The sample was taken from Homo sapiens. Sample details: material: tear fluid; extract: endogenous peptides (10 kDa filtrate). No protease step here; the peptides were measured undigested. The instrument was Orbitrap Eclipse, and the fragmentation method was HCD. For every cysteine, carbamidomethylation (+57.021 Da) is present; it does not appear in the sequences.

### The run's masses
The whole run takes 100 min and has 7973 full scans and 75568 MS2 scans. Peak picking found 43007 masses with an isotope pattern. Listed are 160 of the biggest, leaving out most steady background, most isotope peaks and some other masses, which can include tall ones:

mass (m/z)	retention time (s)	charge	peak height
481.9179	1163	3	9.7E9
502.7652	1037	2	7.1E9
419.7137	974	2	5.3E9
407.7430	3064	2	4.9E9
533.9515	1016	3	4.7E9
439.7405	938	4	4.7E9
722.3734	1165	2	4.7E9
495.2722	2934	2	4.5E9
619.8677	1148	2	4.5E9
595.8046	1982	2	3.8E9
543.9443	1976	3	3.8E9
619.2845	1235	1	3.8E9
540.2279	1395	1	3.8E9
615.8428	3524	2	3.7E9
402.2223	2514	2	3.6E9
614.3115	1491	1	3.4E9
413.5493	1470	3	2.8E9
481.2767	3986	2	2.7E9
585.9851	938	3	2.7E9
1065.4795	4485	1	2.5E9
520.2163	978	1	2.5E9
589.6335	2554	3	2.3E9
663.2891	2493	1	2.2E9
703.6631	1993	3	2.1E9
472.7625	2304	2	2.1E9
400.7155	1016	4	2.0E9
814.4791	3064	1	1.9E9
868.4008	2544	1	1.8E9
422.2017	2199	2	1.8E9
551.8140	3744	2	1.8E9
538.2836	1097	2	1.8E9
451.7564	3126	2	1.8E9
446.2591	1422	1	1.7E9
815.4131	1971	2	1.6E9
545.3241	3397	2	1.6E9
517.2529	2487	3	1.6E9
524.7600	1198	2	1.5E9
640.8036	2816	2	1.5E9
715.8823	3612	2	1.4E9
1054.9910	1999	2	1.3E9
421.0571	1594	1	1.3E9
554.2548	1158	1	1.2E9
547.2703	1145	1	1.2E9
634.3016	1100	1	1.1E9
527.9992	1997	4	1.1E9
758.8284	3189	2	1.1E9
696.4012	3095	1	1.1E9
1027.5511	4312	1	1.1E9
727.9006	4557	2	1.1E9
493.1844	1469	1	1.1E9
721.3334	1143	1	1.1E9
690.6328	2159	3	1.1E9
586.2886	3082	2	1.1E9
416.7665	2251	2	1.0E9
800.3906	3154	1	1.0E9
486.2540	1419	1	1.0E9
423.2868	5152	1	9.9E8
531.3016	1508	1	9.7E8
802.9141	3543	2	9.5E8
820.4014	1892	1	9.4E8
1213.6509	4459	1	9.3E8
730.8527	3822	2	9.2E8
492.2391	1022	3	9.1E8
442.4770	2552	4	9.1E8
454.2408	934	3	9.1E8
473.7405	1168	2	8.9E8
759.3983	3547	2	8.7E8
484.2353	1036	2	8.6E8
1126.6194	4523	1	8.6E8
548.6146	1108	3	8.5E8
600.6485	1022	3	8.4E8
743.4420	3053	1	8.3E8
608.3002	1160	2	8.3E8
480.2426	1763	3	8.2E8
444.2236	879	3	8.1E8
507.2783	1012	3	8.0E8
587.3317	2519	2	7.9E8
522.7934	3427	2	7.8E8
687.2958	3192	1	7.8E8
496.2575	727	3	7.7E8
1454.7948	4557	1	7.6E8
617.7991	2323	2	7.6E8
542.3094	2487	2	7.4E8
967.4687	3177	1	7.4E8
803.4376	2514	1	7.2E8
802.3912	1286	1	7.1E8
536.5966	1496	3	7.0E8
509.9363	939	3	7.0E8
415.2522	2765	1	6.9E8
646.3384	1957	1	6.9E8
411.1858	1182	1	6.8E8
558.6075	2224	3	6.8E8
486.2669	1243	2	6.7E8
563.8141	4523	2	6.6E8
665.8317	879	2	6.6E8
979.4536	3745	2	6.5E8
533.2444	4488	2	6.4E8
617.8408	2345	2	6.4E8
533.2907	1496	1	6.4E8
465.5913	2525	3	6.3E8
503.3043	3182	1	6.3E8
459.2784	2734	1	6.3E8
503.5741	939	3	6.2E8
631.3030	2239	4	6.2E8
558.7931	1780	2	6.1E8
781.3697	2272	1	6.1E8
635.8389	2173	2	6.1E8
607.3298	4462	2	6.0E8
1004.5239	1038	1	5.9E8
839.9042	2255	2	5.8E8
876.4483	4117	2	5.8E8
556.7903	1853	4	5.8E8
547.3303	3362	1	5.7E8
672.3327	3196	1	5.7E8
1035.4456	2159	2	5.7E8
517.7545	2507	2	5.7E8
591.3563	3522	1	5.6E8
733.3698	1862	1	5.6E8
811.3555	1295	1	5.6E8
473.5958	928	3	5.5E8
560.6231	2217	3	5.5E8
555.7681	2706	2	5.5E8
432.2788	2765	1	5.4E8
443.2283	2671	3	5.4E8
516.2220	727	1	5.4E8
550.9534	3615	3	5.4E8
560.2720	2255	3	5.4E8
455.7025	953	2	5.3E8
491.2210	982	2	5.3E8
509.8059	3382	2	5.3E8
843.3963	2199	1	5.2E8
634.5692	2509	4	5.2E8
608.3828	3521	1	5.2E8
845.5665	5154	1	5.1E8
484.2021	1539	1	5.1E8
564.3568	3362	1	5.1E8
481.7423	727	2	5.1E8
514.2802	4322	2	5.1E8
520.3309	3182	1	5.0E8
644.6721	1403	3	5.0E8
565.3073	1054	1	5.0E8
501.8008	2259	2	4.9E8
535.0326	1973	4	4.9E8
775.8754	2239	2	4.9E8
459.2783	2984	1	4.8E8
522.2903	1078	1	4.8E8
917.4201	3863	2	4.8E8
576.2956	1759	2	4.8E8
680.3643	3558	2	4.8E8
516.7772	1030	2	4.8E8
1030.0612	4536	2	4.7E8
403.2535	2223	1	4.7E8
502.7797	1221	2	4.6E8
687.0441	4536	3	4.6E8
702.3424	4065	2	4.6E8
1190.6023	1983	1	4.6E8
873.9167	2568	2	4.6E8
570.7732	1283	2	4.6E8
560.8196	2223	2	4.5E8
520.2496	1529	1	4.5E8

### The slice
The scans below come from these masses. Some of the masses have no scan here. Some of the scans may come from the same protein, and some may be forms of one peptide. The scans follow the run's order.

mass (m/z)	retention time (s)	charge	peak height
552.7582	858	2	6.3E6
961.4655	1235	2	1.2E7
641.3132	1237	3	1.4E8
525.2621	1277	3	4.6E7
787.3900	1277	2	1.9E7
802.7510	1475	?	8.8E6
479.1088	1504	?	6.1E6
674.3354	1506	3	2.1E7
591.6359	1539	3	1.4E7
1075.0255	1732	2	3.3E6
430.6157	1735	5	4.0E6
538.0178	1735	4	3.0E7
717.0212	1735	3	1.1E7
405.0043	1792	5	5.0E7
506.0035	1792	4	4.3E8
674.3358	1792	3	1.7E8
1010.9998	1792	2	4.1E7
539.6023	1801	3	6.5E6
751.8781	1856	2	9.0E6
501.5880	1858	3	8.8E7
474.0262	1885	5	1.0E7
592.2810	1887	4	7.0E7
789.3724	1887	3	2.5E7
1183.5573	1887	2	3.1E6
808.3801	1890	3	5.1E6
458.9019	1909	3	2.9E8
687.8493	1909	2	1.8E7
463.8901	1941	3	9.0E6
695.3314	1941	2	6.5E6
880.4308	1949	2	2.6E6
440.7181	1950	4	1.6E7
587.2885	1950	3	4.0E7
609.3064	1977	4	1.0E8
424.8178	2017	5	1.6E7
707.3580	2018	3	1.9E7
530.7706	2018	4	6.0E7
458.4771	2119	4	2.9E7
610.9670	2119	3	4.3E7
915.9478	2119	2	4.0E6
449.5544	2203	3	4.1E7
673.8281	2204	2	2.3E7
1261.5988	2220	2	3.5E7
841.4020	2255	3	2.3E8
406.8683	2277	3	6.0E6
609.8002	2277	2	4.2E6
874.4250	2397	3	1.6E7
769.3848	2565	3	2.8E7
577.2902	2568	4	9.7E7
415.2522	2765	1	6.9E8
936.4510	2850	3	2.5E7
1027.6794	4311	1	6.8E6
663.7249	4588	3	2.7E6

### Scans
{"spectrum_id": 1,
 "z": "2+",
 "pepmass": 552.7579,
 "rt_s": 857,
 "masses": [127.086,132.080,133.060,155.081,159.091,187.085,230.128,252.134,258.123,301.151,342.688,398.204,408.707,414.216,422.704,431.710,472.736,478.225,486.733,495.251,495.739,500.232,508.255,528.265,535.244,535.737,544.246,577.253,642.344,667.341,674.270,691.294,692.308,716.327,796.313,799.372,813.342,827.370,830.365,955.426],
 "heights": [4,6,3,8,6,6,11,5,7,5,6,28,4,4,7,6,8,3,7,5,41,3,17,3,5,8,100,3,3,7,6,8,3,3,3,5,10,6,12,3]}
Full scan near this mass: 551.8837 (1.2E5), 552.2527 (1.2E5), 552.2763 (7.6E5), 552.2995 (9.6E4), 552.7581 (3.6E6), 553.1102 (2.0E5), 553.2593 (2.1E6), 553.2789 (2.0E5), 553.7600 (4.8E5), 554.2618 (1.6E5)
Ions assigned: y1 +N = 133.060 | y4 +RCQ = 577.253 | y5 +N = 691.294 | b2 +AW = 258.123 | b4 +RN = 528.265 | b5²⁺ +R = 342.688 | b6²⁺ +C = 422.704 | b7²⁺ +Q = 486.733 | y5-NH3 = 674.270 | y6-NH3 = 830.365 | b5-NH3 = 667.341 | b6-NH3 = 827.370 | b7-NH3 = 955.426 | b7-NH3²⁺ = 478.225 | a2 = 230.128 | prec-NH3²⁺ = 544.246 | immonium W = 159.091
Rank 1: AWRNRCQN
Confidence in the match: 95%
From: Lysozyme C (LYZ, P61626)

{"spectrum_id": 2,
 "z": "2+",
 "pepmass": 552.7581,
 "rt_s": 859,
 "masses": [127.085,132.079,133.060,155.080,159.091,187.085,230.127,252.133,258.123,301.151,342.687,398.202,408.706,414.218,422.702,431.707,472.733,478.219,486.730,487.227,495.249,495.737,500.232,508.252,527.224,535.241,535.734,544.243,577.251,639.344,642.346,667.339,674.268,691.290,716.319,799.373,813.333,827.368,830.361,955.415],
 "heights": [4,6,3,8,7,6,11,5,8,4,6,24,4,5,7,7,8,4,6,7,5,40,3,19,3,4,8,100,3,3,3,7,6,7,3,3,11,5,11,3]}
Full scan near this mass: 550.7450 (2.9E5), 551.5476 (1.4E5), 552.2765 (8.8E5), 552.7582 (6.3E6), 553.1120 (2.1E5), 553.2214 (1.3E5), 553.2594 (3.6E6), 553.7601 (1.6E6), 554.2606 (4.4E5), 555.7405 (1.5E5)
The same precursor as scan 1 and at about the same time. Shared peaks include that scan's b2, b5²⁺, b6²⁺, b7²⁺, y1, y4 and y5.
Ions assigned: y1 +N = 133.060 | y4 +RCQ = 577.251 | y5 +N = 691.290 | b2 +AW = 258.123 | b5²⁺ +RNR = 342.687 | b6²⁺ +C = 422.702 | b7²⁺ +Q = 486.730 | y5-NH3 = 674.268 | y6-NH3 = 830.361 | b5-NH3 = 667.339 | b6-NH3 = 827.368 | b7-NH3²⁺ = 478.219 | a2 = 230.127 | prec-NH3²⁺ = 544.243 | immonium W = 159.091 | b7²⁺ M+1 = 487.227
Rank 1: AWRNRCQN
Confidence in the match: 98%
From: Lysozyme C (LYZ, P61626)

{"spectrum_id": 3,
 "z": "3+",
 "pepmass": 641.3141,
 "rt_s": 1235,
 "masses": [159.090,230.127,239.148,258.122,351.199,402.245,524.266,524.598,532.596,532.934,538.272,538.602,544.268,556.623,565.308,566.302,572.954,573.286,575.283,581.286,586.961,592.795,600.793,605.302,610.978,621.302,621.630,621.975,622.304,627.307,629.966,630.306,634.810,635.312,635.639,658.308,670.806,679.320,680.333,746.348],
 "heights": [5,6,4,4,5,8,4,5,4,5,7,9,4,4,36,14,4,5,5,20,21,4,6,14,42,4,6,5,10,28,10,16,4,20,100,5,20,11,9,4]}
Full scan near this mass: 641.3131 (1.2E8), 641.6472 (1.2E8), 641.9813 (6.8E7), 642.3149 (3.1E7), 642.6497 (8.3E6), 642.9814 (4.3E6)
Ions assigned: y4 = 565.308 | y5 +D = 680.333 | b2 +AW = 258.122 | b10²⁺ = 679.320 | y11-NH3²⁺ = 746.348 | b10-NH3²⁺ = 670.806 | a2 = 230.127 | prec-H2O³⁺ = 635.312 | prec-NH3³⁺ = 635.639 | immonium W = 159.090
Rank 1: AWRNRCQNRDVRQY
Confidence in the match: 60%
From: Lysozyme C (LYZ, P61626), if the peptide is right

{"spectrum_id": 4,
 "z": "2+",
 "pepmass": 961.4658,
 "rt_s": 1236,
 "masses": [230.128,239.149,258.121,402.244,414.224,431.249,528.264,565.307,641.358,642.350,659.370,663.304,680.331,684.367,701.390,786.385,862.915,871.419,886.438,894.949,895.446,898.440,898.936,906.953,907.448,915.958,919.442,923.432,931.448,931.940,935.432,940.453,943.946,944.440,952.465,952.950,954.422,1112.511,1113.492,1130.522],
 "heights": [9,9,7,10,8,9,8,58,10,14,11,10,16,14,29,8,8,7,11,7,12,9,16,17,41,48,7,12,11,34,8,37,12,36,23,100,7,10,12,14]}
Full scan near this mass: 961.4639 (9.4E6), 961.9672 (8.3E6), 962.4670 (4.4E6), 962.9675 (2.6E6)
Ions assigned: y4 = 565.307 | y5 +D = 680.331 | b2 +AW = 258.121 | b3 +R = 414.224 | b4 +N = 528.264 | b5 +R = 684.367 | y5-NH3 = 663.304 | a2 = 230.128 | prec-H2O²⁺ = 952.465 | prec-NH3²⁺ = 952.950
Rank 1: AWRNRCQNRDVRQY
Confidence in the match: 90%
From: Lysozyme C (LYZ, P61626)

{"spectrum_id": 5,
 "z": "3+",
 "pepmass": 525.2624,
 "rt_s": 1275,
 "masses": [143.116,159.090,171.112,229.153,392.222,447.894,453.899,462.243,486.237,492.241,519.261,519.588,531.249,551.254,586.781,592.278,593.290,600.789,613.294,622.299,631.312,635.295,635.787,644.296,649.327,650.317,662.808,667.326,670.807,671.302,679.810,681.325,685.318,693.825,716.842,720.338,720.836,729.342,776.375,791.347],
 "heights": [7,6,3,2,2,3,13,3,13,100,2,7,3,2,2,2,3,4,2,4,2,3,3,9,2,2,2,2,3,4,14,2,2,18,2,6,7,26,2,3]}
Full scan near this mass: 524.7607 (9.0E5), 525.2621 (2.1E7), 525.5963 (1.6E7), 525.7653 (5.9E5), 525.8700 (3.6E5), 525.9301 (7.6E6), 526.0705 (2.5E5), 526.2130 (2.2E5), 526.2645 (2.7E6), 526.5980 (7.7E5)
Ions assigned: y5 = 631.312 | y6 +C = 791.347 | y8²⁺ +NR = 531.249 | y11³⁺ +AWR = 492.241 | b2 +VA = 171.112 | b6²⁺ = 392.222 | b9²⁺ +CQN = 593.290 | y9-NH3²⁺ = 600.789 | y10-NH3²⁺ = 693.825 | y11-NH3²⁺ = 729.342 | b11-NH3²⁺ = 720.338 | a2 = 143.116 | prec-H2O³⁺ = 519.261 | prec-NH3³⁺ = 519.588 | immonium W = 159.090 | b11-NH3²⁺ M+1 = 720.836
Rank 1: VAWRNRCQNRDV
Confidence in the match: 90%
From: Lysozyme C (LYZ, P61626)

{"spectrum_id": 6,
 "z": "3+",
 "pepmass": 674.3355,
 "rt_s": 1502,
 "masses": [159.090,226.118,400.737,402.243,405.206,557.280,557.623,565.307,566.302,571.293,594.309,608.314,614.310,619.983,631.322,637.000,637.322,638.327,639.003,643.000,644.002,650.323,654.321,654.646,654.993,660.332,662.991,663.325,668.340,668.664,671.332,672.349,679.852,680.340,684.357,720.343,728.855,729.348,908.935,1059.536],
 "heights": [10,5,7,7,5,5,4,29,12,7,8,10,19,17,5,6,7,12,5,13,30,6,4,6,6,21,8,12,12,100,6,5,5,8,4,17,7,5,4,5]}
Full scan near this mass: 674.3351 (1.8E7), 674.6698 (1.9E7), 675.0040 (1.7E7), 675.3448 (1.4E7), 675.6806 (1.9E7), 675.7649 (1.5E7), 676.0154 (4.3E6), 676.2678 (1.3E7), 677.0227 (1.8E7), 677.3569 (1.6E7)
Ions assigned: y4 = 565.307 | y5 +D = 680.340 | b10²⁺ = 671.332 | b11²⁺ +D = 728.855 | b11-NH3²⁺ = 720.343 | prec-H2O³⁺ = 668.340 | prec-NH3³⁺ = 668.664 | immonium W = 159.090
Rank 1: VAWRNRCQNRDVRQY
Confidence in the match: 60%
From: Lysozyme C (LYZ, P61626), if the peptide is right

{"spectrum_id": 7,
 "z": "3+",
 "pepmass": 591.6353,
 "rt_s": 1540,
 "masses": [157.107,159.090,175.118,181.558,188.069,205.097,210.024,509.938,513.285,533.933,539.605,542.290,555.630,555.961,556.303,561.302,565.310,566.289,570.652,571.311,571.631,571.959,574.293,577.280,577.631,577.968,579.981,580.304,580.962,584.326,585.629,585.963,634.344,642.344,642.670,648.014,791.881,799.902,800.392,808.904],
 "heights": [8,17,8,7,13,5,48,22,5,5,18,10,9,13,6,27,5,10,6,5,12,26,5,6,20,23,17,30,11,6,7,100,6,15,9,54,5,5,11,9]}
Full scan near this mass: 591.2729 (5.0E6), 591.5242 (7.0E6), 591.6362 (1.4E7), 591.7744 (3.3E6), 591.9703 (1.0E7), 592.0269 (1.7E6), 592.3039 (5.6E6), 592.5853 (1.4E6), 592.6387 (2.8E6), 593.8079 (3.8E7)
Ions assigned: nothing assigned
Rank 1: not identified

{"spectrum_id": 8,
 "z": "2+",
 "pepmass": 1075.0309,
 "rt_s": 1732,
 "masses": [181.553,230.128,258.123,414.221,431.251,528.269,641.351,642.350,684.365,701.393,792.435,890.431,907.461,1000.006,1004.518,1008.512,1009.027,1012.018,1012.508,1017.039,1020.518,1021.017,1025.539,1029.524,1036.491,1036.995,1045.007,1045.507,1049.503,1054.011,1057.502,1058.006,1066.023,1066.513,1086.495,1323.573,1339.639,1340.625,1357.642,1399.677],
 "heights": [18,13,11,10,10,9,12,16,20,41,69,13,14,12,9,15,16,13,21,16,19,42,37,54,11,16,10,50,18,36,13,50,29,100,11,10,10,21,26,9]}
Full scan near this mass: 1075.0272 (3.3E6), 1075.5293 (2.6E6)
Against scan 4, the neutral mass is about 227.13 Da heavier. The peaks in common include scan 4's b2, b3, b4 and b5. Shifted by that mass: scan 4's y4 to 792.435 (y6 here), y5 to 907.461 (y7 here).
Ions assigned: y6 = 792.435 | y7 +D = 907.461 | b2 +AW = 258.123 | b3 +R = 414.221 | b4 +N = 528.269 | b5 +R = 684.365 | b8 +CQN = 1086.495 | b10 +RD = 1357.642 | y7-NH3 = 890.431 | b10-H2O = 1339.639 | a2 = 230.128 | prec-H2O²⁺ = 1066.023 | prec-NH3²⁺ = 1066.513
Rank 1: AWRNRCQNRDVRQYVQ
Confidence in the match: 90%
From: Lysozyme C (LYZ, P61626)

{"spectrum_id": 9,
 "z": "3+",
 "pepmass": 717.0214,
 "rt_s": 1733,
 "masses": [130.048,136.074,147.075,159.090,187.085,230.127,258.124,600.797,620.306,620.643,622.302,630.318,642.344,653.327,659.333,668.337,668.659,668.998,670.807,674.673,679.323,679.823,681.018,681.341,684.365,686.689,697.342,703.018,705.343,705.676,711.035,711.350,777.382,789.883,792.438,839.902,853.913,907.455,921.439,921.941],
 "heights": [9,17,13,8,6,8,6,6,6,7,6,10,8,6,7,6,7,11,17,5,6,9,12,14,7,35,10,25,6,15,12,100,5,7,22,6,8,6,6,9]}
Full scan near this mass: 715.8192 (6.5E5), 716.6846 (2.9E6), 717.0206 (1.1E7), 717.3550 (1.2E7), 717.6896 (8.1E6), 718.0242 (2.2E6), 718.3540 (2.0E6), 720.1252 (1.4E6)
The same neutral mass as scan 8, in a different charge state and at about the same time. Shared peaks include that scan's b2, b5, y6 and y7.
Ions assigned: y1 +Q = 147.075 | y6 = 792.438 | y7 +D = 907.455 | y10²⁺ +QNR = 653.327 | b2 +AW = 258.124 | b5 +RNR = 684.365 | b10²⁺ = 679.323 | y1-NH3 = 130.048 | b10-NH3²⁺ = 670.807 | a2 = 230.127 | prec-NH3³⁺ = 711.350 | immonium Y = 136.074 | immonium W = 159.090 | b10²⁺ M+1 = 679.823
Rank 1: AWRNRCQNRDVRQYVQ
Confidence in the match: 90%
From: Lysozyme C (LYZ, P61626)

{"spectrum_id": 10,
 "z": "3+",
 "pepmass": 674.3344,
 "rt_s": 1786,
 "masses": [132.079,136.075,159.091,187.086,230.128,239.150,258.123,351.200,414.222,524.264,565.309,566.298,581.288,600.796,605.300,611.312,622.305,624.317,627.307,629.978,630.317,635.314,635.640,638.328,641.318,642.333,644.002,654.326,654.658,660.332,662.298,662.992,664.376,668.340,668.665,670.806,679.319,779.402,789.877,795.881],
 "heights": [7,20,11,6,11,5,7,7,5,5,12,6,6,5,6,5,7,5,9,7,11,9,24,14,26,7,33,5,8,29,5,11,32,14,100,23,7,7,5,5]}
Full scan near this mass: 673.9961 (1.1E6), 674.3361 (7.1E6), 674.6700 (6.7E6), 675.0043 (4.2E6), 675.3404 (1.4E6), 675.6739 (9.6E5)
Relative to scan 4, the neutral mass is about 99.06 Da heavier. Recurring here: that scan's b2 and b3. Moved by the same mass: that scan's y4 to 664.376 (y5 here), y5 to 779.402 (y6 here).
Ions assigned: y4 = 565.309 | y5 +V = 664.376 | y6 +D = 779.402 | b2 +AW = 258.123 | b3 +R = 414.222 | b10²⁺ = 679.319 | y12-NH3²⁺ = 795.881 | b10-NH3²⁺ = 670.806 | a2 = 230.128 | prec-H2O³⁺ = 668.340 | prec-NH3³⁺ = 668.665 | immonium Y = 136.075 | immonium W = 159.091
Rank 1: AWRNRCQNRDVRQYV
Confidence in the match: 90%
From: Lysozyme C (LYZ, P61626)

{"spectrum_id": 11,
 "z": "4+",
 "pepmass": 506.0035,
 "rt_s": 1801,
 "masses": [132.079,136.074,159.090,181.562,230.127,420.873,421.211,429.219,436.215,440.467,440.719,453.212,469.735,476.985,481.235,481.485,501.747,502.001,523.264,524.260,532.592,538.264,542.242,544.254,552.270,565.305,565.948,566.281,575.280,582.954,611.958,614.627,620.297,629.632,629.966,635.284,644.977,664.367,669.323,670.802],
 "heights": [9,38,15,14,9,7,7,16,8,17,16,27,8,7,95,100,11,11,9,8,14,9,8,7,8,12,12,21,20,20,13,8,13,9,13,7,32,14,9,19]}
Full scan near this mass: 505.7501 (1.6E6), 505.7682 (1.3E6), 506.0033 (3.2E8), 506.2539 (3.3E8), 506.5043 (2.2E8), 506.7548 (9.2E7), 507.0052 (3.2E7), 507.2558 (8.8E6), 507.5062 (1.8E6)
Ions assigned: y4 = 565.305 | y5 +V = 664.367 | y10²⁺ = 669.323 | b10³⁺ = 453.212 | b12³⁺ +VR = 538.264 | b10-NH3²⁺ = 670.802 | a2 = 230.127 | prec-NH3⁴⁺ = 501.747 | immonium Y = 136.074 | immonium W = 159.090 | prec-NH3⁴⁺ M+1 = 502.001
Rank 1: AWRNRCQNRDVRQYV
Confidence in the match: 90%
From: Lysozyme C (LYZ, P61626)

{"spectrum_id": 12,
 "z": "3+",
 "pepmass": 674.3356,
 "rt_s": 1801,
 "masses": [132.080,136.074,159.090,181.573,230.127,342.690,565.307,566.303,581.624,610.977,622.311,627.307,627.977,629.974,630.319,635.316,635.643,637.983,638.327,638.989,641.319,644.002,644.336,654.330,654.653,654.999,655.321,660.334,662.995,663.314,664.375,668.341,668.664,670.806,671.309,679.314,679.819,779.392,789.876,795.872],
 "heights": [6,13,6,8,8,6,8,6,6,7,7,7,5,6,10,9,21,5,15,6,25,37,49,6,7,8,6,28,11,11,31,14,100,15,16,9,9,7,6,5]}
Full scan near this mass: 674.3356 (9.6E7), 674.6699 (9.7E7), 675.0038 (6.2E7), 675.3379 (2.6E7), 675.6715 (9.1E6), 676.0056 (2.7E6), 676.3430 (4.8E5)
Same precursor as scan 10 and at about the same time. Recurring here: that scan's b10²⁺, y4, y5 and y6.
Ions assigned: y4 = 565.307 | y5 +V = 664.375 | y6 +D = 779.392 | b5²⁺ = 342.690 | b10²⁺ = 679.314 | y12-NH3²⁺ = 795.872 | b10-NH3²⁺ = 670.806 | a2 = 230.127 | prec-H2O³⁺ = 668.341 | prec-NH3³⁺ = 668.664 | immonium Y = 136.074 | immonium W = 159.090 | b10-NH3²⁺ M+1 = 671.309 | b10²⁺ M+1 = 679.819
Rank 1: AWRNRCQNRDVRQYV
Confidence in the match: 90%
From: Lysozyme C (LYZ, P61626)

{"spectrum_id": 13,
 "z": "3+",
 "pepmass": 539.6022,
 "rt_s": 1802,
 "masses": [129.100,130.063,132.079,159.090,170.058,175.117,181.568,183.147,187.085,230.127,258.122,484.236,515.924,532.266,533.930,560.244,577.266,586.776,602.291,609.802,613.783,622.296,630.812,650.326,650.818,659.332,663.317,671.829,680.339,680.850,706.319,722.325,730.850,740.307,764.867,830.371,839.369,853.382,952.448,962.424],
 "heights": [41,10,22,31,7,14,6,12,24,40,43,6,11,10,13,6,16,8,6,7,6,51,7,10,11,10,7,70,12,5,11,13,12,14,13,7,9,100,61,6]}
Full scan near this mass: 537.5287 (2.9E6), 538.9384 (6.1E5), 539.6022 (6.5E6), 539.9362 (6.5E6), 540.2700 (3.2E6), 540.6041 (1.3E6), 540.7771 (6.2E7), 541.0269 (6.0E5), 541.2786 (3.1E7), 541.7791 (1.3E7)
Ions assigned: y1 +R = 175.117 | y9²⁺ = 630.812 | y10²⁺ +V = 680.339 | y11³⁺ +W = 515.924 | b2 +AW = 258.122 | y6-NH3 = 830.371 | y8-NH3²⁺ = 586.776 | y9-NH3²⁺ = 622.296 | y10-NH3²⁺ = 671.829 | y11-NH3²⁺ = 764.867 | a2 = 230.127 | prec-NH3³⁺ = 533.930 | immonium W = 159.090
Rank 1: AWVAWRNRCQNR
Confidence in the match: 90%
From: Lysozyme C (LYZ, P61626)

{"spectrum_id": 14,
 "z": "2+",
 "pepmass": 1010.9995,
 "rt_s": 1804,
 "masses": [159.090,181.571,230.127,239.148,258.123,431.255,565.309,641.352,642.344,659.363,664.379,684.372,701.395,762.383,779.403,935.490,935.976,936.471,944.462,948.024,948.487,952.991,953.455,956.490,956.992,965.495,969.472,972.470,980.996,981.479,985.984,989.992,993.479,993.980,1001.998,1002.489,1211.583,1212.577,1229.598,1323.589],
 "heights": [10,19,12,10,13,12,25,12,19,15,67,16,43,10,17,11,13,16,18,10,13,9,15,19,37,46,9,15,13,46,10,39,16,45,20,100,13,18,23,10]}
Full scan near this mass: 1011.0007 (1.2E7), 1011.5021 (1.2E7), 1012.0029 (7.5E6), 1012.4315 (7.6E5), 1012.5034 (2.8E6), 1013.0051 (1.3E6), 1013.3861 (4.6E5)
The same neutral mass as scan 12, at another charge and at about the same time. The peaks in common include scan 12's y4, y5 and y6.
Ions assigned: y4 = 565.309 | y5 +V = 664.379 | y6 +D = 779.403 | b2 +AW = 258.123 | b5 +RNR = 684.372 | b7 +CQ = 972.470 | y6-NH3 = 762.383 | a2 = 230.127 | a7 = 944.462 | prec-H2O²⁺ = 1001.998 | prec-NH3²⁺ = 1002.489 | immonium W = 159.090
Rank 1: AWRNRCQNRDVRQYV
Confidence in the match: 99%
From: Lysozyme C (LYZ, P61626)

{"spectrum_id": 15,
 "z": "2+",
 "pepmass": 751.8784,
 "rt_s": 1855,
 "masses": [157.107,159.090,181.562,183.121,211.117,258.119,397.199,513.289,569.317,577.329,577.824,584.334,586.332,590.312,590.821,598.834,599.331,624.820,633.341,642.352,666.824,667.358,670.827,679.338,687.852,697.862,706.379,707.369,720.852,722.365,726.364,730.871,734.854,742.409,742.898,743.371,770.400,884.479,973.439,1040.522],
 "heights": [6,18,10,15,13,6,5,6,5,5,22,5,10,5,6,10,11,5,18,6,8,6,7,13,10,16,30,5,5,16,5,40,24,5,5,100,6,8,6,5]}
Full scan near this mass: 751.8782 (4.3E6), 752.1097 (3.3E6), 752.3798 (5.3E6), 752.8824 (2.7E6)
Ions assigned: b4 = 513.289 | b5 +A = 584.334 | b6 +W = 770.400 | b9²⁺ +RNR = 598.834 | y7-NH3 = 973.439 | b2-NH3 = 211.117 | b3-NH3 = 397.199 | b9-NH3²⁺ = 590.312 | prec-NH3²⁺ = 743.371 | immonium W = 159.090 | b9²⁺ M+1 = 599.331
Rank 1: RAWVAWRNRCQ
Confidence in the match: 90%
From: Lysozyme C (LYZ, P61626)

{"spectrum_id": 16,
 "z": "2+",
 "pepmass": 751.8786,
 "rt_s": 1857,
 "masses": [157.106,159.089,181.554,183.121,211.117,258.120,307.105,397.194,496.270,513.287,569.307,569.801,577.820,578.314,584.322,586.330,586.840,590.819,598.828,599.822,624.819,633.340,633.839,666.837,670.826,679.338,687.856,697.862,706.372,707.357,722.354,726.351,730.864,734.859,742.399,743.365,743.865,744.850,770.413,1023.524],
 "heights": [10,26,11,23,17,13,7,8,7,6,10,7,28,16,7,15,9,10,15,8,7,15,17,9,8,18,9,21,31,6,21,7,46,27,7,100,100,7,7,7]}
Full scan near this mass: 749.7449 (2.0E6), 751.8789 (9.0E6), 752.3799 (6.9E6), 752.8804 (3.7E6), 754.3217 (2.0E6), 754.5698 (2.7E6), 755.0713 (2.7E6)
Same precursor as scan 15 and at about the same time. Recurring here: scan 15's b4, b5, b6 and b9²⁺.
Ions assigned: y2 +CQ = 307.105 | b4 = 513.287 | b5 +A = 584.322 | b6 +W = 770.413 | b9²⁺ +RNR = 598.828 | b2-NH3 = 211.117 | b3-NH3 = 397.194 | b4-NH3 = 496.270 | b8-NH3 = 1023.524 | prec-NH3²⁺ = 743.365 | immonium W = 159.089 | prec-NH3²⁺ M+1 = 743.865
Rank 1: RAWVAWRNRCQ
Confidence in the match: 90%
From: Lysozyme C (LYZ, P61626)

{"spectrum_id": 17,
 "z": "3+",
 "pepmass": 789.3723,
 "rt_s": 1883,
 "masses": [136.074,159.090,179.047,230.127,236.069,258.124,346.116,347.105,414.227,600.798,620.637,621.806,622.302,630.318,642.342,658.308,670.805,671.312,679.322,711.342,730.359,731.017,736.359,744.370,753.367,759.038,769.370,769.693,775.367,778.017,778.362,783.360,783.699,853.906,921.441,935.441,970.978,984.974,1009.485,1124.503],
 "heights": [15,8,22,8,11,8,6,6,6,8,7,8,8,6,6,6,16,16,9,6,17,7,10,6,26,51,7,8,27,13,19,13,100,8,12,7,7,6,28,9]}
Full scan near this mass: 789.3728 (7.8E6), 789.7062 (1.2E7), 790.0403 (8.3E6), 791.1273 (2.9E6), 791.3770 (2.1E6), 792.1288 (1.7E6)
Compared with scan 8, this peptide measures about 217.05 Da heavier. Shared peaks include scan 8's b2 and b3. Moved by the same mass: scan 8's y6 to 1009.485 (y8 here), y7 to 1124.503 (y9 here).
Ions assigned: y1 +C = 179.047 | y2 +G = 236.069 | y8 = 1009.485 | y9 +D = 1124.503 | b2 +AW = 258.124 | b3 +R = 414.227 | b9²⁺ = 621.806 | b10²⁺ +D = 679.322 | y3-H2O = 346.116 | y3-NH3 = 347.105 | b10-NH3²⁺ = 670.805 | a2 = 230.127 | prec-H2O³⁺ = 783.360 | prec-NH3³⁺ = 783.699 | immonium Y = 136.074 | immonium W = 159.090 | b9²⁺ M+1 = 622.302 | b10-NH3²⁺ M+1 = 671.312
Rank 1: AWRNRCQNRDVRQYVQGC
Confidence in the match: 90%
From: Lysozyme C (LYZ, P61626)

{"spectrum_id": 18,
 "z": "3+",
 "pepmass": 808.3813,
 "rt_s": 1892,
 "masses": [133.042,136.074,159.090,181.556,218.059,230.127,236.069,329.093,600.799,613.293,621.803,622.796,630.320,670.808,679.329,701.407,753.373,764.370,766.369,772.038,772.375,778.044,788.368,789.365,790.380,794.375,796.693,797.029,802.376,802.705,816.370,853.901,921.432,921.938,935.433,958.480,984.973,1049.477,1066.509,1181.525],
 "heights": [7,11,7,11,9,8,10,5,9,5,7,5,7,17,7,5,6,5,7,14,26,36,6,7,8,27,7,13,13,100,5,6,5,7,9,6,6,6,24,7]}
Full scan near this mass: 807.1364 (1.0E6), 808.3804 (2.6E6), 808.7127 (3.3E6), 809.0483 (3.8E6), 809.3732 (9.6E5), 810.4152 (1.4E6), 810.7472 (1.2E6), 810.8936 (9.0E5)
Relative to scan 17, the neutral mass is about 57.03 Da heavier. Recurring here: scan 17's b9²⁺ and b10²⁺. Shifted by that mass: that scan's y1 to 236.069 (y2 here), y8 to 1066.509 (y9 here), y9 to 1181.525 (y10 here).
Ions assigned: y2 +CG = 236.069 | y9 = 1066.509 | y10 +D = 1181.525 | y13²⁺ +QNR = 790.380 | b9²⁺ = 621.803 | b10²⁺ +D = 679.329 | y2-H2O = 218.059 | y9-NH3 = 1049.477 | b9-NH3²⁺ = 613.293 | b10-NH3²⁺ = 670.808 | a2 = 230.127 | prec-H2O³⁺ = 802.376 | prec-NH3³⁺ = 802.705 | immonium C(cam) = 133.042 | immonium Y = 136.074 | immonium W = 159.090
Rank 1: AWRNRCQNRDVRQYVQGCG
Confidence in the match: 60%
From: Lysozyme C (LYZ, P61626), if the peptide is right

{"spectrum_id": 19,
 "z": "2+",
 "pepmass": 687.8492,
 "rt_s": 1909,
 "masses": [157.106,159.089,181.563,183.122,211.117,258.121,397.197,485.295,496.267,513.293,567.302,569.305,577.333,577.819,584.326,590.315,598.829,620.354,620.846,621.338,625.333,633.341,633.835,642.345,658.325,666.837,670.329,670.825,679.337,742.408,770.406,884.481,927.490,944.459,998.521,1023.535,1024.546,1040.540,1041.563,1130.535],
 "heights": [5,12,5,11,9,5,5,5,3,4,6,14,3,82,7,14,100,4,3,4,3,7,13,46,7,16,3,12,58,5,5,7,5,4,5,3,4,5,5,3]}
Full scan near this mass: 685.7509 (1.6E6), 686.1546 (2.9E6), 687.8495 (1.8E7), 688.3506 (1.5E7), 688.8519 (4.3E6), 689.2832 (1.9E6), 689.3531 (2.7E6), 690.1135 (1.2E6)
Relative to scan 15, this peptide measures about 128.06 Da lighter. The peaks in common include that scan's b4, b5, b6 and b9²⁺.
Ions assigned: b4 = 513.293 | b5 +A = 584.326 | b6 +W = 770.406 | b8 +RN = 1040.540 | b9²⁺ +R = 598.829 | y7-NH3 = 944.459 | y8-NH3 = 1130.535 | b2-NH3 = 211.117 | b3-NH3 = 397.197 | b4-NH3 = 496.267 | b5-NH3 = 567.302 | b8-NH3 = 1023.535 | b9-NH3²⁺ = 590.315 | a4 = 485.295 | a6 = 742.408 | prec-NH3²⁺ = 679.337 | int AW = 258.121 | immonium W = 159.089 | b8-NH3 M+1 = 1024.546
Rank 1: RAWVAWRNRC
Confidence in the match: 99%
From: Lysozyme C (LYZ, P61626)

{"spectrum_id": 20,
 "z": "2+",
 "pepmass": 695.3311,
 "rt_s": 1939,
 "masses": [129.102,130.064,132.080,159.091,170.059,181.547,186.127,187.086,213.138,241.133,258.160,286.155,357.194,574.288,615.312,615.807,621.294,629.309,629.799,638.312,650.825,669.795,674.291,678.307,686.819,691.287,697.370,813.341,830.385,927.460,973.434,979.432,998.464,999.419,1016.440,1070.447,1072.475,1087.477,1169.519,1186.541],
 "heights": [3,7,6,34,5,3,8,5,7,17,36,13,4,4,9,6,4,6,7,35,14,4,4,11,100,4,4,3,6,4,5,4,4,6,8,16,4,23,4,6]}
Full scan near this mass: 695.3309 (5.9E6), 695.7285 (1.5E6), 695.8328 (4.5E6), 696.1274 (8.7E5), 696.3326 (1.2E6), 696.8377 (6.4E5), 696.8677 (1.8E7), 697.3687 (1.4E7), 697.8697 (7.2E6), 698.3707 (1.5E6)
Ions assigned: y5 = 691.287 | b2 +WV = 286.155 | b3 +A = 357.194 | b9²⁺ = 629.309 | y6-NH3 = 830.385 | y7-NH3 = 1016.440 | y8-NH3 = 1087.477 | y9-NH3 = 1186.541 | a2 = 258.160 | prec-NH3²⁺ = 686.819 | immonium W = 159.091
Rank 1: WVAWRNRCQN
Confidence in the match: 85%
From: Lysozyme C (LYZ, P61626)

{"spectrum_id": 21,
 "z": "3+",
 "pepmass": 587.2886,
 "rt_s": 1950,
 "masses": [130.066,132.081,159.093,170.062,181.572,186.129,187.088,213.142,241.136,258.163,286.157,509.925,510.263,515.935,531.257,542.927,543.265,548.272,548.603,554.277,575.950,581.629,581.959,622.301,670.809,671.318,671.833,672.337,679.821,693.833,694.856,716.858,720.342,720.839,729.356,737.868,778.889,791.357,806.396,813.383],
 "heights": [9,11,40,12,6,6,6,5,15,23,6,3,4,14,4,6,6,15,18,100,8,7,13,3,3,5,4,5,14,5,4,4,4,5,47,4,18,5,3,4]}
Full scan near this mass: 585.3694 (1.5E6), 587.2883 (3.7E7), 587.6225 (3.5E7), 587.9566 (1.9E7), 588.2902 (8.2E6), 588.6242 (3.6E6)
Ions assigned: y6 = 791.357 | y8²⁺ +NR = 531.257 | y11²⁺ +AWR = 737.868 | b2 +WV = 286.157 | y10-NH3²⁺ = 693.833 | y11-NH3²⁺ = 729.356 | y12-NH3²⁺ = 778.889 | b12-NH3²⁺ = 813.383 | a2 = 258.163 | immonium W = 159.093
Rank 1: WVAWRNRCQNRDV
Confidence in the match: 90%
From: Lysozyme C (LYZ, P61626)

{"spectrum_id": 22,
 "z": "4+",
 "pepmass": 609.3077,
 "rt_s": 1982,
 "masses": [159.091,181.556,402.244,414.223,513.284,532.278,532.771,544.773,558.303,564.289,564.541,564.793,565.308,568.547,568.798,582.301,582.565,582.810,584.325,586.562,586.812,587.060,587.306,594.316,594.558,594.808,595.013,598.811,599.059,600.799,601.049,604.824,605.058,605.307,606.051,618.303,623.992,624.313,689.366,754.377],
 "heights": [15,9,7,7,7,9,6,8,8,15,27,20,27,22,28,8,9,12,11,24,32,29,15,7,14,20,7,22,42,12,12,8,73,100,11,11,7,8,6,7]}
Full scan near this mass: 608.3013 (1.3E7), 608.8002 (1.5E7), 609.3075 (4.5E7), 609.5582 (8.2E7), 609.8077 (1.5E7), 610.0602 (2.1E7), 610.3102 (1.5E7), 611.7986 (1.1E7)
Ions assigned: y4 = 565.308 | b3 +RAW = 414.223 | b4 +V = 513.284 | b5 +A = 584.325 | prec-NH3⁴⁺ = 605.058 | immonium W = 159.091 | prec-NH3⁴⁺ M+1 = 605.307
Rank 1: RAWVAWRNRCQNRDVRQY
Confidence in the match: 60%
From: Lysozyme C (LYZ, P61626), if the peptide is right

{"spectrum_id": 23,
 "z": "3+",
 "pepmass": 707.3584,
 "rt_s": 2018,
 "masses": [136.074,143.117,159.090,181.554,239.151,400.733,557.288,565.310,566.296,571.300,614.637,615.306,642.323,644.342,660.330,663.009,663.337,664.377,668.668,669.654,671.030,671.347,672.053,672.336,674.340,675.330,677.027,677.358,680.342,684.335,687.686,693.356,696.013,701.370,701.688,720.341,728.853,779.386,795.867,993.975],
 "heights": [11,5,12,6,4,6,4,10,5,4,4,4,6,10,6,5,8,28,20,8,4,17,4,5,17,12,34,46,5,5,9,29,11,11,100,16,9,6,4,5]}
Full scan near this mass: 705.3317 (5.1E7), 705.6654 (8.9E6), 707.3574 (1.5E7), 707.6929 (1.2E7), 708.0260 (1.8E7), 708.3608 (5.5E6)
Relative to scan 12, this peptide measures about 99.07 Da heavier. The peaks in common include scan 12's y4 and y5. Moved by the same mass, divided by the ion's charge: that scan's b10²⁺ to 728.853 (b11²⁺ here).
Ions assigned: y4 = 565.310 | y5 +V = 664.377 | y15³⁺ = 674.340 | b10²⁺ = 671.347 | b11²⁺ +D = 728.853 | y10-H2O²⁺ = 660.330 | y12-NH3²⁺ = 795.867 | b11-NH3²⁺ = 720.341 | a2 = 143.117 | prec-H2O³⁺ = 701.370 | prec-NH3³⁺ = 701.688 | immonium Y = 136.074 | immonium W = 159.090
Rank 1: VAWRNRCQNRDVRQYV
Confidence in the match: 60%
From: Lysozyme C (LYZ, P61626), if the peptide is right

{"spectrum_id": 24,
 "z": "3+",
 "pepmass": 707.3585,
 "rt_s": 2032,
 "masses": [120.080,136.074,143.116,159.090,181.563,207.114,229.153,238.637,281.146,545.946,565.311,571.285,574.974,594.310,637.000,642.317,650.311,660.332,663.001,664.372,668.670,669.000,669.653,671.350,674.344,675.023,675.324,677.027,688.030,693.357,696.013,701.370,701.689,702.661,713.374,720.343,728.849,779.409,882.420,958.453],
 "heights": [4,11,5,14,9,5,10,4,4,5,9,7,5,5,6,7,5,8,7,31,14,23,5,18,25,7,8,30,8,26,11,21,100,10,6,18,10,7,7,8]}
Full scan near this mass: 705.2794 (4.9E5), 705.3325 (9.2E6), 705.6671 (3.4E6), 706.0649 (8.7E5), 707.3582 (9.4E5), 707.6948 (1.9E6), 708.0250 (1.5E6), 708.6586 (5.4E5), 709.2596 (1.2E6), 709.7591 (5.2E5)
Against scan 12, the neutral mass is about 99.07 Da heavier. The peaks in common include that scan's y4, y5 and y6. Moved by the same mass, divided by the ion's charge: that scan's b10²⁺ to 728.849 (b11²⁺ here).
Ions assigned: y2 +YV = 281.146 | y4 +RQ = 565.311 | y5 +V = 664.372 | y6 +D = 779.409 | b10²⁺ = 671.350 | b11²⁺ +D = 728.849 | b11-NH3²⁺ = 720.343 | a2 = 143.116 | prec-H2O³⁺ = 701.370 | prec-NH3³⁺ = 701.689 | immonium Y = 136.074 | immonium W = 159.090
Rank 1: VAWRNRCQNRDVRQYV
Confidence in the match: 90%
From: Lysozyme C (LYZ, P61626)

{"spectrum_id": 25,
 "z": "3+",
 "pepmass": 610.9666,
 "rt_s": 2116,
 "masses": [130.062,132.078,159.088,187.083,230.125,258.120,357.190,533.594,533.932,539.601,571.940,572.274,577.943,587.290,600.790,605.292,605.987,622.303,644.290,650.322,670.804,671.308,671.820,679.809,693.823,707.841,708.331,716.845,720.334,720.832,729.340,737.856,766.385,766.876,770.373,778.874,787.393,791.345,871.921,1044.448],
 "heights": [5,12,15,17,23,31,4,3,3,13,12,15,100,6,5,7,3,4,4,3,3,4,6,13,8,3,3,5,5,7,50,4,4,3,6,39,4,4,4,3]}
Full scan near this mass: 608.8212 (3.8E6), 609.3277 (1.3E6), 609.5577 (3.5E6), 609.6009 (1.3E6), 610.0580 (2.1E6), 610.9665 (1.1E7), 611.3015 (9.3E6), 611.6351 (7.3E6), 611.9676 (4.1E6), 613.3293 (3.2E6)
Relative to scan 21, this peptide measures about 71.03 Da heavier. Shared peaks include scan 21's y6 and y11²⁺. Moved by the same mass: scan 21's b2 to 357.190 (b3 here).
Ions assigned: y6 = 791.345 | y11²⁺ = 737.856 | y12²⁺ +V = 787.393 | y13³⁺ +W = 587.290 | b2 +AW = 258.120 | b3 +V = 357.190 | b9²⁺ = 600.790 | y8-NH3 = 1044.448 | y10-NH3²⁺ = 693.823 | y11-NH3²⁺ = 729.340 | y12-NH3²⁺ = 778.874 | y13-NH3²⁺ = 871.921 | a2 = 230.125 | prec-NH3³⁺ = 605.292
Rank 1: AWVAWRNRCQNRDV
Confidence in the match: 90%
From: Lysozyme C (LYZ, P61626)

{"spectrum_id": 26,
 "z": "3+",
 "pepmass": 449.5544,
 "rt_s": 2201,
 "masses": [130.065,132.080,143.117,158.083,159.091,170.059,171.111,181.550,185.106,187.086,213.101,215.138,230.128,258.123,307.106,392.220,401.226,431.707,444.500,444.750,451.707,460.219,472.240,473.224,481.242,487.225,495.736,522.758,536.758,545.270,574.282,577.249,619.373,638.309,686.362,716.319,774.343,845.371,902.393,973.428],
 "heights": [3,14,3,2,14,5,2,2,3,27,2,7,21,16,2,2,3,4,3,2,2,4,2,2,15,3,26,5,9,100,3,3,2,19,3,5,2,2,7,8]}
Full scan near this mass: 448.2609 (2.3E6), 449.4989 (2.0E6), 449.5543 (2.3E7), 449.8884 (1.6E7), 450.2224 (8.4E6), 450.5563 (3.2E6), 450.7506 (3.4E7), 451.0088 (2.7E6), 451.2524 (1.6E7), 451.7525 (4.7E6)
Compared with scan 13, this peptide measures about 270.14 Da lighter. The peaks in common include scan 13's b2. Moved by the same mass, divided by the ion's charge: scan 13's y9²⁺ to 495.736 (y7²⁺ here), y10²⁺ to 545.270 (y8²⁺ here).
Ions assigned: y2 +CQ = 307.106 | y4 +NR = 577.249 | y6²⁺ +WR = 460.219 | y7²⁺ +A = 495.736 | y8²⁺ +V = 545.270 | y9²⁺ +W = 638.309 | b2 +AW = 258.123 | y5-NH3 = 716.319 | y6-NH3 = 902.393 | y6-NH3²⁺ = 451.707 | y7-NH3²⁺ = 487.225 | y8-NH3²⁺ = 536.758 | a2 = 230.128 | int VA-CO = 143.117 | int VA = 171.111 | immonium W = 159.091
Rank 1: AWVAWRNRCQ
Confidence in the match: 99%
From: Lysozyme C (LYZ, P61626)

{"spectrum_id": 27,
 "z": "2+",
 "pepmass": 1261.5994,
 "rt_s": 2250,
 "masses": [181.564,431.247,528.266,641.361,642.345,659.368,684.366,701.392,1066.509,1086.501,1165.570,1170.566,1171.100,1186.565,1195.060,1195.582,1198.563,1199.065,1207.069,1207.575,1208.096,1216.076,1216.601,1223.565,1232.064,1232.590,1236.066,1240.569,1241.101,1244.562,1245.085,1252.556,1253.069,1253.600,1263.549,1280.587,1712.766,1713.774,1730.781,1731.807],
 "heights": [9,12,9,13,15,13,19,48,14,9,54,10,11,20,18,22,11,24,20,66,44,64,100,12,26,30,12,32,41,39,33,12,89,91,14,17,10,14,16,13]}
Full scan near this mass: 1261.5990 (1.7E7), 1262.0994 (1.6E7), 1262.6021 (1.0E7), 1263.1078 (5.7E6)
Relative to scan 8, this peptide measures about 373.14 Da heavier. Shared peaks include scan 8's b4, b5 and b8. Shifted by that mass: that scan's y6 to 1165.570 (y10 here), y7 to 1280.587 (y11 here).
Ions assigned: y9 = 1066.509 | y10 +V = 1165.570 | y11 +D = 1280.587 | b4 = 528.266 | b5 +R = 684.366 | b8 +CQN = 1086.501 | prec-NH3²⁺ = 1253.069
Rank 1: AWRNRCQNRDVRQYVQGCGV
Confidence in the match: 90%
From: Lysozyme C (LYZ, P61626)

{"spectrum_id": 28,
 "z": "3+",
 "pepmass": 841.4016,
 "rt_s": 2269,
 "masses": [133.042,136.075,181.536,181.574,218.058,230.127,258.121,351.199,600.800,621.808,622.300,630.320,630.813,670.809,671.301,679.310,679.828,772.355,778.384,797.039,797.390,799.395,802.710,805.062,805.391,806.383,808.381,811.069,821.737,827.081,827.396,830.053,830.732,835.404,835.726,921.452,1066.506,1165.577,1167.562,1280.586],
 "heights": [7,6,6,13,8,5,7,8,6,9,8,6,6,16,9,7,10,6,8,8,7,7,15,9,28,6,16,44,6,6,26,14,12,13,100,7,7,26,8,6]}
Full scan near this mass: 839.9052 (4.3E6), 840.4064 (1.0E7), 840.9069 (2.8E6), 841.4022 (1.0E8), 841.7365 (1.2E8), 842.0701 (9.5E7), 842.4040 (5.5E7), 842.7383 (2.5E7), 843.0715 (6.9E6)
The same neutral mass as scan 27, in a different charge state and at about the same time. Shared peaks include scan 27's y9, y10 and y11.
Ions assigned: y9 = 1066.506 | y10 +V = 1165.577 | y11 +D = 1280.586 | b2 +AW = 258.121 | b9²⁺ = 621.808 | b10²⁺ +D = 679.310 | b10-NH3²⁺ = 670.809 | a2 = 230.127 | prec-H2O³⁺ = 835.404 | prec-NH3³⁺ = 835.726 | immonium C(cam) = 133.042 | immonium Y = 136.075
Rank 1: AWRNRCQNRDVRQYVQGCGV
Confidence in the match: 60%
From: Lysozyme C (LYZ, P61626), if the peptide is right

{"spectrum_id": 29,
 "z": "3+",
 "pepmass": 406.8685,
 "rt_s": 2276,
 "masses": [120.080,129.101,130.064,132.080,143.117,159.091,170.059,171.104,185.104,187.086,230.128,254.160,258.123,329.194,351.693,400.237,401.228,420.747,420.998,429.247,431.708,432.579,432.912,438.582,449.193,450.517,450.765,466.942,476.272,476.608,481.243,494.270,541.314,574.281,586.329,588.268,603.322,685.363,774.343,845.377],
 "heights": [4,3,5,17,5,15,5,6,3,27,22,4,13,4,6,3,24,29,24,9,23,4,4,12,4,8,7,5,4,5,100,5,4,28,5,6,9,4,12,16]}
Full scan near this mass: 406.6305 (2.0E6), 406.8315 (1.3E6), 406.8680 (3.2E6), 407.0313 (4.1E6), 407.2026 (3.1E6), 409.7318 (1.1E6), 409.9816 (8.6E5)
Relative to scan 26, the neutral mass is about 128.06 Da lighter. The peaks in common include that scan's b2. Shifted by that mass, divided by the ion's charge: scan 26's y4 to 449.193 (y3 here), y7²⁺ to 431.708 (y6²⁺ here), y8²⁺ to 481.243 (y7²⁺ here), y9²⁺ to 574.281 (y8²⁺ here).
Ions assigned: y3 +NRC = 449.193 | y6²⁺ +AWR = 431.708 | y7²⁺ +V = 481.243 | y8²⁺ +W = 574.281 | b2 +AW = 258.123 | y4-NH3 = 588.268 | y5-NH3 = 774.343 | y6-NH3 = 845.377 | a2 = 230.128 | a3 = 329.194 | immonium W = 159.091
Rank 1: AWVAWRNRC
Confidence in the match: 98%
From: Lysozyme C (LYZ, P61626)

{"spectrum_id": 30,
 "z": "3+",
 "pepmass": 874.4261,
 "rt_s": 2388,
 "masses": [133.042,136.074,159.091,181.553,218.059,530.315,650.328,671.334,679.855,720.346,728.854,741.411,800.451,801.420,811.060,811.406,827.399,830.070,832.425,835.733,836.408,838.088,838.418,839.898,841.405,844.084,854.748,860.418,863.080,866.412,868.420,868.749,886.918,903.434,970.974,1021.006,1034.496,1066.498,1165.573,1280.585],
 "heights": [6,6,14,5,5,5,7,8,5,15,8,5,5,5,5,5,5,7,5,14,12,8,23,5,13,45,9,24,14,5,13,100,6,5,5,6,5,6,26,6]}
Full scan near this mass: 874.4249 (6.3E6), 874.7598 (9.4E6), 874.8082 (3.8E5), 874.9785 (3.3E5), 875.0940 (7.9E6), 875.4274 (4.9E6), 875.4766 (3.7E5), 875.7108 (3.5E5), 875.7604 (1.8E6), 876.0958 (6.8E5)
Compared with scan 27, the neutral mass is about 99.07 Da heavier. Shared peaks include scan 27's y9, y10 and y11.
Ions assigned: y9 = 1066.498 | y10 +V = 1165.573 | y11 +D = 1280.585 | y14²⁺ +QNR = 839.898 | b10²⁺ = 671.334 | b11²⁺ +D = 728.854 | b11-NH3²⁺ = 720.346 | prec-H2O³⁺ = 868.420 | prec-NH3³⁺ = 868.749 | int GC = 218.059 | immonium C(cam) = 133.042 | immonium Y = 136.074 | immonium W = 159.091
Rank 1: VAWRNRCQNRDVRQYVQGCGV
Confidence in the match: 60%
From: Lysozyme C (LYZ, P61626), if the peptide is right

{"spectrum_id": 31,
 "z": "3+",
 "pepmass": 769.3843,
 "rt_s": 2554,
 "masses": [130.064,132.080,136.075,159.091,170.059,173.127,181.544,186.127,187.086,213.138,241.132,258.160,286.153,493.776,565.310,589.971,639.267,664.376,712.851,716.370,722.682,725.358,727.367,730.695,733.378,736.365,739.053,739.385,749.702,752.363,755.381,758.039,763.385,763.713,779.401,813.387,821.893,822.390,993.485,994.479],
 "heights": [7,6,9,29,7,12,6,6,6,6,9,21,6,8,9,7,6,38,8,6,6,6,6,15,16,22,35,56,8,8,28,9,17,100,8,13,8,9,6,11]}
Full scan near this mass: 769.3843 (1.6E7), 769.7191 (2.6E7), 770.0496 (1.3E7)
Relative to scan 24, this peptide measures about 186.08 Da heavier. Shared peaks include scan 24's y4, y5 and y6. Moved by the same mass, divided by the ion's charge: that scan's b11²⁺ to 821.893 (b12²⁺ here).
Ions assigned: y4 = 565.310 | y5 +V = 664.376 | y6 +D = 779.401 | b2 +WV = 286.153 | b12²⁺ = 821.893 | b11-H2O²⁺ = 755.381 | b12-NH3²⁺ = 813.387 | a2 = 258.160 | prec-H2O³⁺ = 763.385 | prec-NH3³⁺ = 763.713 | immonium Y = 136.075 | immonium W = 159.091 | b12²⁺ M+1 = 822.390
Rank 1: WVAWRNRCQNRDVRQYV
Confidence in the match: 90%
From: Lysozyme C (LYZ, P61626)

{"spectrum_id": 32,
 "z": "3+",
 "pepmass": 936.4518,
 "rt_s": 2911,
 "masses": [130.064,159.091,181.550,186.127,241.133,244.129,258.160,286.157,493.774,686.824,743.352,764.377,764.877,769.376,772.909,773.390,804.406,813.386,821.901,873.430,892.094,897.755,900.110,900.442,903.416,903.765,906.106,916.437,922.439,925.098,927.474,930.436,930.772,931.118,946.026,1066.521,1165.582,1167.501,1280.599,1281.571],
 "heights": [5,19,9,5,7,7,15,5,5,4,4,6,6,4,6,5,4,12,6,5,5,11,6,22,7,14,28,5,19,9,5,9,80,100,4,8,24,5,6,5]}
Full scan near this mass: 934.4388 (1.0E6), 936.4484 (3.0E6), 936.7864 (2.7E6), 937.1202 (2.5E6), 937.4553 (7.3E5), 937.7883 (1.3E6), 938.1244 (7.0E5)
Compared with scan 27, this peptide measures about 285.15 Da heavier. Recurring here: scan 27's y9, y10 and y11.
Ions assigned: y9 = 1066.521 | y10 +V = 1165.582 | y11 +D = 1280.599 | b2 +WV = 286.157 | b11²⁺ = 764.377 | b12²⁺ +D = 821.901 | b12-NH3²⁺ = 813.386 | a2 = 258.160 | prec-H2O³⁺ = 930.436 | prec-NH3³⁺ = 930.772 | immonium W = 159.091 | b11²⁺ M+1 = 764.877
Rank 1: WVAWRNRCQNRDVRQYVQGCGV
Confidence in the match: 60%
From: Lysozyme C (LYZ, P61626), if the peptide is right

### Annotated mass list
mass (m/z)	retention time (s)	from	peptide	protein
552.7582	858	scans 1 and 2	AWRNRCQN	LYZ
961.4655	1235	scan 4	AWRNRCQNRDVRQY	LYZ
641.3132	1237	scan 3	AWRNRCQNRDVRQY (uncertain)	LYZ, if the peptide is right
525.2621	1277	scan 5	VAWRNRCQNRDV	LYZ
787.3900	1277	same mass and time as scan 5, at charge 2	VAWRNRCQNRDV	LYZ
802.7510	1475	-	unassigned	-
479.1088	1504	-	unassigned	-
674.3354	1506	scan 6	VAWRNRCQNRDVRQY (uncertain)	LYZ, if the peptide is right
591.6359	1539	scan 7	unassigned	-
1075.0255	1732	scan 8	AWRNRCQNRDVRQYVQ	LYZ
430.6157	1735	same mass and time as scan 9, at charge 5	AWRNRCQNRDVRQYVQ	LYZ
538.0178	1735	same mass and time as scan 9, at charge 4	AWRNRCQNRDVRQYVQ	LYZ
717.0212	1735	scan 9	AWRNRCQNRDVRQYVQ	LYZ
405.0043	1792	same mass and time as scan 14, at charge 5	AWRNRCQNRDVRQYV	LYZ
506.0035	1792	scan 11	AWRNRCQNRDVRQYV	LYZ
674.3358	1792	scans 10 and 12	AWRNRCQNRDVRQYV	LYZ
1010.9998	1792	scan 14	AWRNRCQNRDVRQYV	LYZ
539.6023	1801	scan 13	AWVAWRNRCQNR	LYZ
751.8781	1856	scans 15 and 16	RAWVAWRNRCQ	LYZ
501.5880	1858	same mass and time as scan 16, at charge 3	RAWVAWRNRCQ	LYZ
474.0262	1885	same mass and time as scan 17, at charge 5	AWRNRCQNRDVRQYVQGC	LYZ
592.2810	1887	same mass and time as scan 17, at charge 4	AWRNRCQNRDVRQYVQGC	LYZ
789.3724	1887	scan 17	AWRNRCQNRDVRQYVQGC	LYZ
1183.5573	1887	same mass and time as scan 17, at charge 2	AWRNRCQNRDVRQYVQGC	LYZ
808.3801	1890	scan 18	AWRNRCQNRDVRQYVQGCG (uncertain)	LYZ, if the peptide is right
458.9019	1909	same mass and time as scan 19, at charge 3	RAWVAWRNRC	LYZ
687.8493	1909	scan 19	RAWVAWRNRC	LYZ
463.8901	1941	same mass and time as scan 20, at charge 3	WVAWRNRCQN	LYZ
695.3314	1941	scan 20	WVAWRNRCQN	LYZ
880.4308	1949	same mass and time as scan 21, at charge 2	WVAWRNRCQNRDV	LYZ
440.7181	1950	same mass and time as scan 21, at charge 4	WVAWRNRCQNRDV	LYZ
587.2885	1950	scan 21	WVAWRNRCQNRDV	LYZ
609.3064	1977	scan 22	RAWVAWRNRCQNRDVRQY (uncertain)	LYZ, if the peptide is right
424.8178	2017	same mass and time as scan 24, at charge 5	VAWRNRCQNRDVRQYV	LYZ
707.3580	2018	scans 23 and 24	VAWRNRCQNRDVRQYV	LYZ
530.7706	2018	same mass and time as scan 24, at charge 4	VAWRNRCQNRDVRQYV	LYZ
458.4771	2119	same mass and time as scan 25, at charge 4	AWVAWRNRCQNRDV	LYZ
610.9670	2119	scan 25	AWVAWRNRCQNRDV	LYZ
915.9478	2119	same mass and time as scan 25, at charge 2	AWVAWRNRCQNRDV	LYZ
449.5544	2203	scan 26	AWVAWRNRCQ	LYZ
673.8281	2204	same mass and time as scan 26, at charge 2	AWVAWRNRCQ	LYZ
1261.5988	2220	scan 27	AWRNRCQNRDVRQYVQGCGV	LYZ
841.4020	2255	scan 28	AWRNRCQNRDVRQYVQGCGV (uncertain)	LYZ, if the peptide is right
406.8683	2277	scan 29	AWVAWRNRC	LYZ
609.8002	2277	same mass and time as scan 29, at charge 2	AWVAWRNRC	LYZ
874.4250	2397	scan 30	VAWRNRCQNRDVRQYVQGCGV (uncertain)	LYZ, if the peptide is right
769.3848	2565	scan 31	WVAWRNRCQNRDVRQYV	LYZ
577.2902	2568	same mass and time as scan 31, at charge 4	WVAWRNRCQNRDVRQYV	LYZ
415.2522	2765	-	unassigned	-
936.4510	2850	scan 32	WVAWRNRCQNRDVRQYVQGCGV (uncertain)	LYZ, if the peptide is right
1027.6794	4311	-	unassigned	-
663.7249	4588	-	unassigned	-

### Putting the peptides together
- Scans 1, 2, 4, 5, 8, 9, 10, 11, 12, 13, 14, 15, 16, 17, 19, 20, 21, 24, 25, 26, 27, 29 and 31: 17 peptides of Lysozyme C (LYZ, P61626). These scans cover residues 125-148 of its 148 residues. Scans 3, 6, 18, 22, 23, 28, 30 and 32 may belong here too.